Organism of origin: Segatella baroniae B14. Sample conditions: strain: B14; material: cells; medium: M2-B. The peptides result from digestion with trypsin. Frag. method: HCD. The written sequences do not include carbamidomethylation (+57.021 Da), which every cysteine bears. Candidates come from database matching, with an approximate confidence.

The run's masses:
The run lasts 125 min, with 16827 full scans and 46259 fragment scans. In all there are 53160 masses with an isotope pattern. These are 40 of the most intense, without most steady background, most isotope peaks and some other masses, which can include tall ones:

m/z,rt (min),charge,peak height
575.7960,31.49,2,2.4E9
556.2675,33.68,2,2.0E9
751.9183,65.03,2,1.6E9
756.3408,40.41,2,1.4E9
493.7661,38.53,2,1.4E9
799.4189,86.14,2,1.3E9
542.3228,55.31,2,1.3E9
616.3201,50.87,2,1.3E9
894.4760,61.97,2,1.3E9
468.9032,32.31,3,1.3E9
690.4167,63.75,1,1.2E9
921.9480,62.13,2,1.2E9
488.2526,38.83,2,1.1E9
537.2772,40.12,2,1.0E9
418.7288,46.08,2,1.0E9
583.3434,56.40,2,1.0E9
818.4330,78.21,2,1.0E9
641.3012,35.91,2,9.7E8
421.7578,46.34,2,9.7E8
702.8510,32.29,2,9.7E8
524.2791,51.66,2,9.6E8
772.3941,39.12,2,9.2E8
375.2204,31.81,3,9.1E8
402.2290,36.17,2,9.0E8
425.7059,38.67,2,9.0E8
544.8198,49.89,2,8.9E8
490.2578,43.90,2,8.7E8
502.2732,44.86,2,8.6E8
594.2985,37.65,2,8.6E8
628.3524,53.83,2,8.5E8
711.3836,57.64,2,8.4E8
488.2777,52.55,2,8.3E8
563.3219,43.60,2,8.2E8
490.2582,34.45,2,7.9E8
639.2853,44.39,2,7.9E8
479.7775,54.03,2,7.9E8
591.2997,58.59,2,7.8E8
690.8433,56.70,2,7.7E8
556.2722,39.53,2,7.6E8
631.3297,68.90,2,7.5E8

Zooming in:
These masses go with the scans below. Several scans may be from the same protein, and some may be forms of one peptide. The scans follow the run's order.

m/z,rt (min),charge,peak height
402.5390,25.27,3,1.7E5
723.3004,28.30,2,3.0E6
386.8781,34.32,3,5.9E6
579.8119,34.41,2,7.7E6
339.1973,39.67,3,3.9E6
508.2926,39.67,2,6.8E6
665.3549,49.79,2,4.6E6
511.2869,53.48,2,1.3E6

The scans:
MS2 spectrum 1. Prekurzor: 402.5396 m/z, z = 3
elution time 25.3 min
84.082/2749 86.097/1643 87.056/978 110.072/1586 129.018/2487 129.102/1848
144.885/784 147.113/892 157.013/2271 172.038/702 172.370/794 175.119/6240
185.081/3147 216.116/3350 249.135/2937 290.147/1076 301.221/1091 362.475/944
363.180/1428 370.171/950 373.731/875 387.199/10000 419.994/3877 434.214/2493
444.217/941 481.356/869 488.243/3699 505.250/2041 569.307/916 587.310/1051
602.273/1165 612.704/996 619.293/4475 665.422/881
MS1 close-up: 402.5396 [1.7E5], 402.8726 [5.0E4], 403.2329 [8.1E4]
Candidate: none found

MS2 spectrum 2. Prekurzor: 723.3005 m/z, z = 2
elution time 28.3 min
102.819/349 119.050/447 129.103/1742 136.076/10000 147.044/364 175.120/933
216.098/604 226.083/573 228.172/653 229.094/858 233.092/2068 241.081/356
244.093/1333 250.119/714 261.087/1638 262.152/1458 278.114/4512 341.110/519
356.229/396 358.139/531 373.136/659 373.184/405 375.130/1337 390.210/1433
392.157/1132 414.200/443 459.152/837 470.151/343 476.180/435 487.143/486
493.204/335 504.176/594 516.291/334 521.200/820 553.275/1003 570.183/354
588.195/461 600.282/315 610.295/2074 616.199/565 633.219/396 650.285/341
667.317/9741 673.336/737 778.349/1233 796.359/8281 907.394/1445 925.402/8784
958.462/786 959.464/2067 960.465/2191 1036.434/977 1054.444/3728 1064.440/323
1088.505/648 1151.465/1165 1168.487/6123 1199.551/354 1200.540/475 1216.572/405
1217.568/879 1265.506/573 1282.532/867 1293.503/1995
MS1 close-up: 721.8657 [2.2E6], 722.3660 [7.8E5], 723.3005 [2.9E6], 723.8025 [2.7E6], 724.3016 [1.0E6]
Candidate: YNNEEEGGYQSR, 0.99
Fragment annotation:
102.819/349 [?] 119.050/447 [?] 129.103/1742 [?] 136.076/10000 [Y immonium] 147.044/364 [?] 175.120/933 [y1]
216.098/604 [int. QS] 226.083/573 [int. NE-H2O] 228.172/653 [?] 229.094/858 [int. NN] 233.092/2068 [?] 241.081/356 [?]
244.093/1333 [int. NE] 250.119/714 [a2] 261.087/1638 [b2-NH3] 262.152/1458 [y2] 278.114/4512 [b2] 341.110/519 [?]
356.229/396 [?] 358.139/531 [int. NNE] 373.136/659 [int. NEE] 373.184/405 [y3-NH3] 375.130/1337 [b3-NH3] 390.210/1433 [y3]
392.157/1132 [b3] 414.200/443 [?] 459.152/837 [?] 470.151/343 [?] 476.180/435 [?] 487.143/486 [?]
493.204/335 [a4] 504.176/594 [b4-NH3] 516.291/334 [?] 521.200/820 [b4] 553.275/1003 [y4] 570.183/354 [?]
588.195/461 [?] 600.282/315 [?] 610.295/2074 [y5] 616.199/565 [?] 633.219/396 [b5-NH3] 650.285/341 [y6-NH3]
667.317/9741 [y6] 673.336/737 [?] 778.349/1233 [y7-H2O] 796.359/8281 [y7] 907.394/1445 [y8-H2O] 925.402/8784 [y8]
958.462/786 [?] 959.464/2067 [?] 960.465/2191 [?] 1036.434/977 [y9-H2O] 1054.444/3728 [y9] 1064.440/323 [?]
1088.505/648 [?] 1151.465/1165 [y10-NH3] 1168.487/6123 [y10] 1199.551/354 [?] 1200.540/475 [?] 1216.572/405 [?]
1217.568/879 [?] 1265.506/573 [y11-NH3] 1282.532/867 [y11] 1293.503/1995 [?]

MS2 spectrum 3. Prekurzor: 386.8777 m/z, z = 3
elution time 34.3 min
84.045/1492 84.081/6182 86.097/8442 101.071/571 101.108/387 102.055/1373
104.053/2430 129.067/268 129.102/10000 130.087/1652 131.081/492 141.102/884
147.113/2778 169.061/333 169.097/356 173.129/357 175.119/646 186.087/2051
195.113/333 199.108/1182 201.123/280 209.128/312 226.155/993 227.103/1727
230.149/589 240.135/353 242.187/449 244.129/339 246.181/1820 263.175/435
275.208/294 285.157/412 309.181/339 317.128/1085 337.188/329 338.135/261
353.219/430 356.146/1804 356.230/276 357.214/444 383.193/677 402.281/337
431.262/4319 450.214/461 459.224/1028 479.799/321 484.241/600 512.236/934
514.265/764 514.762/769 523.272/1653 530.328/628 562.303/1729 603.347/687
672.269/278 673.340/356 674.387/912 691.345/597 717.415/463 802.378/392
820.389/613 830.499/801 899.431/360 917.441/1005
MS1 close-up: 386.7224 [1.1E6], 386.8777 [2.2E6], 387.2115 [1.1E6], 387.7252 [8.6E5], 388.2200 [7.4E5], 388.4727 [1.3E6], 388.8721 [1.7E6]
Candidate: IKPEEMGQVK, 0.99
Fragment annotation:
84.045/1492 [E-H2O immonium] 84.081/6182 [K-NH3 immonium] 86.097/8442 [L/I immonium] 101.071/571 [Q immonium] 101.108/387 [K immonium] 102.055/1373 [E immonium]
104.053/2430 [M immonium] 129.067/268 [?] 129.102/10000 [y1-H2O] 130.087/1652 [y1-NH3] 131.081/492 [?] 141.102/884 [?]
147.113/2778 [y1] 169.061/333 [?] 169.097/356 [?] 173.129/357 [?] 175.119/646 [?] 186.087/2051 [int. GQ]
195.113/333 [?] 199.108/1182 [int. PE-CO] 201.123/280 [?] 209.128/312 [?] 226.155/993 [int. KP] 227.103/1727 [int. PE]
230.149/589 [?] 240.135/353 [?] 242.187/449 [b2] 244.129/339 [?] 246.181/1820 [y2] 263.175/435 [?]
275.208/294 [?] 285.157/412 [int. GQV] 309.181/339 [?] 317.128/1085 [int. MGQ] 337.188/329 [?] 338.135/261 [int. PEE-H2O]
353.219/430 [?] 356.146/1804 [int. PEE] 356.230/276 [y3-H2O] 357.214/444 [y3-NH3] 383.193/677 [?] 402.281/337 [?]
431.262/4319 [y4] 450.214/461 [y8-H2O^2] 459.224/1028 [y8^2] 479.799/321 [?] 484.241/600 [int. KPEE] 512.236/934 [?]
514.265/764 [y9-H2O^2] 514.762/769 [y9-NH3^2] 523.272/1653 [y9^2] 530.328/628 [?] 562.303/1729 [y5] 603.347/687 [?]
672.269/278 [int. PEEMGQ] 673.340/356 [y6-H2O] 674.387/912 [?] 691.345/597 [y6] 717.415/463 [?] 802.378/392 [y7-H2O]
820.389/613 [y7] 830.499/801 [?] 899.431/360 [y8-H2O] 917.441/1005 [y8]

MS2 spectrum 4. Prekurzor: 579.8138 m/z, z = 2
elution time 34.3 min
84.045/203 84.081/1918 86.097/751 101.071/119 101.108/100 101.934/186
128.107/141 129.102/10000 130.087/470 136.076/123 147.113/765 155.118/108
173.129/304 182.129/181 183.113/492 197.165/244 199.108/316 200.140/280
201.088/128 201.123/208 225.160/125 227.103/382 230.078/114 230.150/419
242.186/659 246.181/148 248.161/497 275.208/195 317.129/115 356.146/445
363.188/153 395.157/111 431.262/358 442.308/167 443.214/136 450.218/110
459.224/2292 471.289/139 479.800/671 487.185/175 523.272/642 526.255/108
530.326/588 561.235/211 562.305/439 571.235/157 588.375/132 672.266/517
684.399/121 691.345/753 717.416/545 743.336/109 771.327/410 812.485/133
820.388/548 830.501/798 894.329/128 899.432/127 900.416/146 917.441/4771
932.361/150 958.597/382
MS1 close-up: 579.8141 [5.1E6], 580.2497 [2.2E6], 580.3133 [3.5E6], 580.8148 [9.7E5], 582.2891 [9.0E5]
Same neutral mass as scan 3, in a different charge state and at about the same time. The peaks in common include scan 3's y2, y4, y5, y6, y7, y8, y8^2 and y9^2.
Candidate: IKPEEMGQVK, 0.99
Fragment annotation:
84.045/203 [E-H2O immonium] 84.081/1918 [K-NH3 immonium] 86.097/751 [L/I immonium] 101.071/119 [Q immonium] 101.108/100 [K immonium] 101.934/186 [?]
128.107/141 [?] 129.102/10000 [y1-H2O] 130.087/470 [y1-NH3] 136.076/123 [?] 147.113/765 [y1] 155.118/108 [?]
173.129/304 [?] 182.129/181 [?] 183.113/492 [?] 197.165/244 [?] 199.108/316 [?] 200.140/280 [?]
201.088/128 [?] 201.123/208 [?] 225.160/125 [b2-NH3] 227.103/382 [?] 230.078/114 [?] 230.150/419 [?]
242.186/659 [b2] 246.181/148 [y2] 248.161/497 [?] 275.208/195 [?] 317.129/115 [int. MGQ] 356.146/445 [int. PEE]
363.188/153 [?] 395.157/111 [?] 431.262/358 [y4] 442.308/167 [?] 443.214/136 [?] 450.218/110 [y8-H2O^2]
459.224/2292 [y8^2] 471.289/139 [?] 479.800/671 [?] 487.185/175 [int. PEEM] 523.272/642 [y9^2] 526.255/108 [?]
530.326/588 [?] 561.235/211 [?] 562.305/439 [y5] 571.235/157 [?] 588.375/132 [?] 672.266/517 [int. PEEMGQ]
684.399/121 [?] 691.345/753 [y6] 717.416/545 [?] 743.336/109 [?] 771.327/410 [?] 812.485/133 [?]
820.388/548 [y7] 830.501/798 [?] 894.329/128 [?] 899.432/127 [y8-H2O] 900.416/146 [y8-NH3] 917.441/4771 [y8]
932.361/150 [?] 958.597/382 [?]
Looks chimeric with: VTKIEEALKK (2+, m/z 579.86): b2 at 201.123, y2 at 275.208, y5 at 588.375, y6 at 717.416, y7 at 830.501, y8 at 958.597

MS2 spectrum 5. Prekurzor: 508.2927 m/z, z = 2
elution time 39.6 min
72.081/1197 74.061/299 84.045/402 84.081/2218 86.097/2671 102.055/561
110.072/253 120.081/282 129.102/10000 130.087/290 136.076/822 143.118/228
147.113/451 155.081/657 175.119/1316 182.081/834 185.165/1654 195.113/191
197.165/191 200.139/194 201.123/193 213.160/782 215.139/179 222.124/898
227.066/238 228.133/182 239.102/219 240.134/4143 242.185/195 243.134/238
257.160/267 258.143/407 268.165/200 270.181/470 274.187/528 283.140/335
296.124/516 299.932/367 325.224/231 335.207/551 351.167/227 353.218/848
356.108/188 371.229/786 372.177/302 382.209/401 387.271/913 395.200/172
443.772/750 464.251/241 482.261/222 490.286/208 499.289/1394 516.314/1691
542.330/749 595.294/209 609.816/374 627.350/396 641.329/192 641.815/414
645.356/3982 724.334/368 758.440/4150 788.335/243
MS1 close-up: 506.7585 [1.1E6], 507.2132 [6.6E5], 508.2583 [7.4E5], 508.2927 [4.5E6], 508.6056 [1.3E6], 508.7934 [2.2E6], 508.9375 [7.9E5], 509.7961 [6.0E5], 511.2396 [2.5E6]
Candidate: EKIEEIVR, 0.99
Fragment annotation:
72.081/1197 [V immonium] 74.061/299 [?] 84.045/402 [E-H2O immonium] 84.081/2218 [K-NH3 immonium] 86.097/2671 [L/I immonium] 102.055/561 [a1]
110.072/253 [?] 120.081/282 [?] 129.102/10000 [?] 130.087/290 [?] 136.076/822 [?] 143.118/228 [?]
147.113/451 [?] 155.081/657 [?] 175.119/1316 [y1] 182.081/834 [?] 185.165/1654 [int. IV-CO] 195.113/191 [?]
197.165/191 [?] 200.139/194 [?] 201.123/193 [?] 213.160/782 [int. IV] 215.139/179 [int. IE-CO] 222.124/898 [?]
227.066/238 [?] 228.133/182 [?] 239.102/219 [?] 240.134/4143 [b2-H2O] 242.185/195 [int. KI] 243.134/238 [int. IE]
257.160/267 [y2-NH3] 258.143/407 [b2] 268.165/200 [?] 270.181/470 [?] 274.187/528 [y2] 283.140/335 [?]
296.124/516 [?] 299.932/367 [?] 325.224/231 [?] 335.207/551 [?] 351.167/227 [?] 353.218/848 [b3-H2O]
356.108/188 [?] 371.229/786 [b3] 372.177/302 [int. IEE] 382.209/401 [?] 387.271/913 [y3] 395.200/172 [?]
443.772/750 [y7^2] 464.251/241 [?] 482.261/222 [b4-H2O] 490.286/208 [?] 499.289/1394 [precursor-H2O^2] 516.314/1691 [y4]
542.330/749 [?] 595.294/209 [?] 609.816/374 [?] 627.350/396 [y5-H2O] 641.329/192 [?] 641.815/414 [?]
645.356/3982 [y5] 724.334/368 [?] 758.440/4150 [y6] 788.335/243 [?]

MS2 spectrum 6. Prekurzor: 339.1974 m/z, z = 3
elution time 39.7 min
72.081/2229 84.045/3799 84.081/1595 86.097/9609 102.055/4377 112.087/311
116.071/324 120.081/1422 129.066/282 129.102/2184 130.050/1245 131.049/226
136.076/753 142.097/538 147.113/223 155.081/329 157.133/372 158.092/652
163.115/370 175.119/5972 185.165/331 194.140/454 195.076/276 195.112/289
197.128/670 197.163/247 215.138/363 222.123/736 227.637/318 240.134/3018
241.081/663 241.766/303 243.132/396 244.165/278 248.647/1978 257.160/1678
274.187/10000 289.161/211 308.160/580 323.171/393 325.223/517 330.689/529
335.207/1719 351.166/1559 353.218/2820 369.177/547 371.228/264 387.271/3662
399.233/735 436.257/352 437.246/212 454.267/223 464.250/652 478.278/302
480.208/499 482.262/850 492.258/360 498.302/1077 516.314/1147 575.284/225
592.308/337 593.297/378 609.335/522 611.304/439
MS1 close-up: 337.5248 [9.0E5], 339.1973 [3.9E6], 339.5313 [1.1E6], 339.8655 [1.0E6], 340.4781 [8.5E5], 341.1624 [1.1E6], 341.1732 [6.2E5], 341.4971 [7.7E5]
Same neutral mass as scan 5, in a different charge state and at about the same time. Shared peaks include that scan's b3, y1, y2, y3 and y4.
Candidate: EKIEEIVR, 0.99
Fragment annotation:
72.081/2229 [V immonium] 84.045/3799 [E-H2O immonium] 84.081/1595 [K-NH3 immonium] 86.097/9609 [L/I immonium] 102.055/4377 [a1] 112.087/311 [R-NH3 immonium]
116.071/324 [?] 120.081/1422 [?] 129.066/282 [?] 129.102/2184 [?] 130.050/1245 [?] 131.049/226 [?]
136.076/753 [?] 142.097/538 [?] 147.113/223 [?] 155.081/329 [?] 157.133/372 [?] 158.092/652 [y1-NH3]
163.115/370 [?] 175.119/5972 [y1] 185.165/331 [?] 194.140/454 [y3^2] 195.076/276 [?] 195.112/289 [?]
197.128/670 [?] 197.163/247 [?] 215.138/363 [int. IE-CO] 222.123/736 [?] 227.637/318 [?] 240.134/3018 [b2-H2O]
241.081/663 [?] 241.766/303 [?] 243.132/396 [int. IE] 244.165/278 [?] 248.647/1978 [?] 257.160/1678 [y2-NH3]
274.187/10000 [y2] 289.161/211 [?] 308.160/580 [?] 323.171/393 [?] 325.223/517 [?] 330.689/529 [?]
335.207/1719 [?] 351.166/1559 [?] 353.218/2820 [b3-H2O] 369.177/547 [?] 371.228/264 [b3] 387.271/3662 [y3]
399.233/735 [?] 436.257/352 [?] 437.246/212 [?] 454.267/223 [?] 464.250/652 [?] 478.278/302 [?]
480.208/499 [?] 482.262/850 [b4-H2O] 492.258/360 [?] 498.302/1077 [y4-H2O] 516.314/1147 [y4] 575.284/225 [?]
592.308/337 [?] 593.297/378 [?] 609.335/522 [?] 611.304/439 [b5-H2O]

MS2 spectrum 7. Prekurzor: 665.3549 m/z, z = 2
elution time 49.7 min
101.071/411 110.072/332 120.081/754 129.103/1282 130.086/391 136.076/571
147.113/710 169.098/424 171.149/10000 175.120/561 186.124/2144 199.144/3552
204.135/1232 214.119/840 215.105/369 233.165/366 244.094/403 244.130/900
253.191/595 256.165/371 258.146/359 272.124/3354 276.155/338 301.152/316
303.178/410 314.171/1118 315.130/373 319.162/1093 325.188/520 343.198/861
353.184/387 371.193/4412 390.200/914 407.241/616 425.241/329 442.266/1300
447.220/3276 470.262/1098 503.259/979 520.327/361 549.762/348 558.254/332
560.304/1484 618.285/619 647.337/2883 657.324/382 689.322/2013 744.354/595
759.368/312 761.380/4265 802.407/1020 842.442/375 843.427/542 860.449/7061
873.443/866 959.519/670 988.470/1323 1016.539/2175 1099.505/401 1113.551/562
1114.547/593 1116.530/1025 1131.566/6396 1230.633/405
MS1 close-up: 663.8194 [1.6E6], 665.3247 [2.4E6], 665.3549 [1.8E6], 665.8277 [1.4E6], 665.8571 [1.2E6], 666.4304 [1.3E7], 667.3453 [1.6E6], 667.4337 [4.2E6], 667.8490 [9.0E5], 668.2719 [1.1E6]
Candidate: VVDGVVNSLGADGK, 0.99
Fragment annotation:
101.071/411 [?] 110.072/332 [?] 120.081/754 [?] 129.103/1282 [y1-H2O] 130.086/391 [y1-NH3] 136.076/571 [?]
147.113/710 [y1] 169.098/424 [?] 171.149/10000 [a2] 175.120/561 [?] 186.124/2144 [y2-H2O] 199.144/3552 [b2]
204.135/1232 [y2] 214.119/840 [?] 215.105/369 [int. VD] 233.165/366 [?] 244.094/403 [int. GAD] 244.130/900 [?]
253.191/595 [?] 256.165/371 [int. GVV] 258.146/359 [int. SLG] 272.124/3354 [int. VDG] 276.155/338 [?] 301.152/316 [y3-H2O]
303.178/410 [?] 314.171/1118 [b3] 315.130/373 [?] 319.162/1093 [y3] 325.188/520 [?] 343.198/861 [a4]
353.184/387 [b4-H2O] 371.193/4412 [b4] 390.200/914 [y4] 407.241/616 [?] 425.241/329 [?] 442.266/1300 [a5]
447.220/3276 [y5] 470.262/1098 [b5] 503.259/979 [?] 520.327/361 [?] 549.762/348 [?] 558.254/332 [?]
560.304/1484 [y6] 618.285/619 [?] 647.337/2883 [y7] 657.324/382 [?] 689.322/2013 [?] 744.354/595 [y8-NH3]
759.368/312 [?] 761.380/4265 [y8] 802.407/1020 [?] 842.442/375 [y9-H2O] 843.427/542 [y9-NH3] 860.449/7061 [y9]
873.443/866 [?] 959.519/670 [y10] 988.470/1323 [?] 1016.539/2175 [y11] 1099.505/401 [?] 1113.551/562 [y12-H2O]
1114.547/593 [y12-NH3] 1116.530/1025 [?] 1131.566/6396 [y12] 1230.633/405 [y13]
Looks chimeric with: NVQDAIADAEQR (2+, m/z 665.33): y1 at 175.120, b2 at 214.119, y2 at 303.178, y4 at 503.259, y5 at 618.285, y6 at 689.322, y7 at 802.407, y8 at 873.443, y9 at 988.470, y10 at 1116.530

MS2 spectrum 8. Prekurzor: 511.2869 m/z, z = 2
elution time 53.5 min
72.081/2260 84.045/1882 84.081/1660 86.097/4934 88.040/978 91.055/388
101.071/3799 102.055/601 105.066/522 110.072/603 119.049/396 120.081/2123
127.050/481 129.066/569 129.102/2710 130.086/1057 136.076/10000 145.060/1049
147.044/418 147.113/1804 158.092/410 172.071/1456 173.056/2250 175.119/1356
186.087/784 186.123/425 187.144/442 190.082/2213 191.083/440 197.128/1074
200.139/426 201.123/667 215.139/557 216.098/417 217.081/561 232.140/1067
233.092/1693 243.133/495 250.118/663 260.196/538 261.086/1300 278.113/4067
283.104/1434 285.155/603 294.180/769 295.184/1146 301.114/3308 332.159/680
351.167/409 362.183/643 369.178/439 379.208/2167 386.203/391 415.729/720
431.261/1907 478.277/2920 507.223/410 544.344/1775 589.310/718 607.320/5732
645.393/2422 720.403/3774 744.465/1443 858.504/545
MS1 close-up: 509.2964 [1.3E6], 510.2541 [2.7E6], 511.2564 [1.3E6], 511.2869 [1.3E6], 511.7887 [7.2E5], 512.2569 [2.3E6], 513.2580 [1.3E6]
Candidate: YNVTIGNLK, 0.99
Fragment annotation:
72.081/2260 [V immonium] 84.045/1882 [?] 84.081/1660 [K-NH3 immonium] 86.097/4934 [L/I immonium] 88.040/978 [?] 91.055/388 [?]
101.071/3799 [?] 102.055/601 [?] 105.066/522 [?] 110.072/603 [?] 119.049/396 [?] 120.081/2123 [?]
127.050/481 [?] 129.066/569 [?] 129.102/2710 [y1-H2O] 130.086/1057 [y1-NH3] 136.076/10000 [Y immonium] 145.060/1049 [?]
147.044/418 [?] 147.113/1804 [y1] 158.092/410 [?] 172.071/1456 [?] 173.056/2250 [?] 175.119/1356 [?]
186.087/784 [?] 186.123/425 [?] 187.144/442 [?] 190.082/2213 [?] 191.083/440 [?] 197.128/1074 [?]
200.139/426 [?] 201.123/667 [?] 215.139/557 [?] 216.098/417 [?] 217.081/561 [?] 232.140/1067 [?]
233.092/1693 [?] 243.133/495 [?] 250.118/663 [a2] 260.196/538 [y2] 261.086/1300 [b2-NH3] 278.113/4067 [b2]
283.104/1434 [?] 285.155/603 [int. IGN] 294.180/769 [?] 295.184/1146 [?] 301.114/3308 [?] 332.159/680 [?]
351.167/409 [?] 362.183/643 [?] 369.178/439 [?] 379.208/2167 [?] 386.203/391 [int. TIGN] 415.729/720 [?]
431.261/1907 [y4] 478.277/2920 [?] 507.223/410 [?] 544.344/1775 [y5] 589.310/718 [?] 607.320/5732 [?]
645.393/2422 [y6] 720.403/3774 [?] 744.465/1443 [y7] 858.504/545 [y8]
Looks chimeric with: DGQIEVFGR (2+, m/z 510.76): b2 at 173.056, y1 at 175.119, y2 at 232.140, b3 at 301.114, y3 at 379.208, y4 at 478.277, y5 at 607.320, y6 at 720.403

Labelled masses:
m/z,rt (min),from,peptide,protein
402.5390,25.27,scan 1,no label,-
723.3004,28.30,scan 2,YNNEEEGGYQSR,rluB
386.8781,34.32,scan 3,IKPEEMGQVK,acpP
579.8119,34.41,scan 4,IKPEEMGQVK,acpP
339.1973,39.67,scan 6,EKIEEIVR,acpP
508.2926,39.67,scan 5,EKIEEIVR,acpP
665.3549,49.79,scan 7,VVDGVVNSLGADGK,Putative lipoprotein (D8DZ22)
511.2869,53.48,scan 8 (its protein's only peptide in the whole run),YNVTIGNLK,Rhamnogalacturonan lyase (D8E070) (rests on one peptide)

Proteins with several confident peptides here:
- Scans 3, 4, 5 and 6: 2 peptides of Acyl carrier protein (acpP, D8DVV8, Segatella baroniae). These scans cover residues 4-11 and 57-66 of its 81 residues.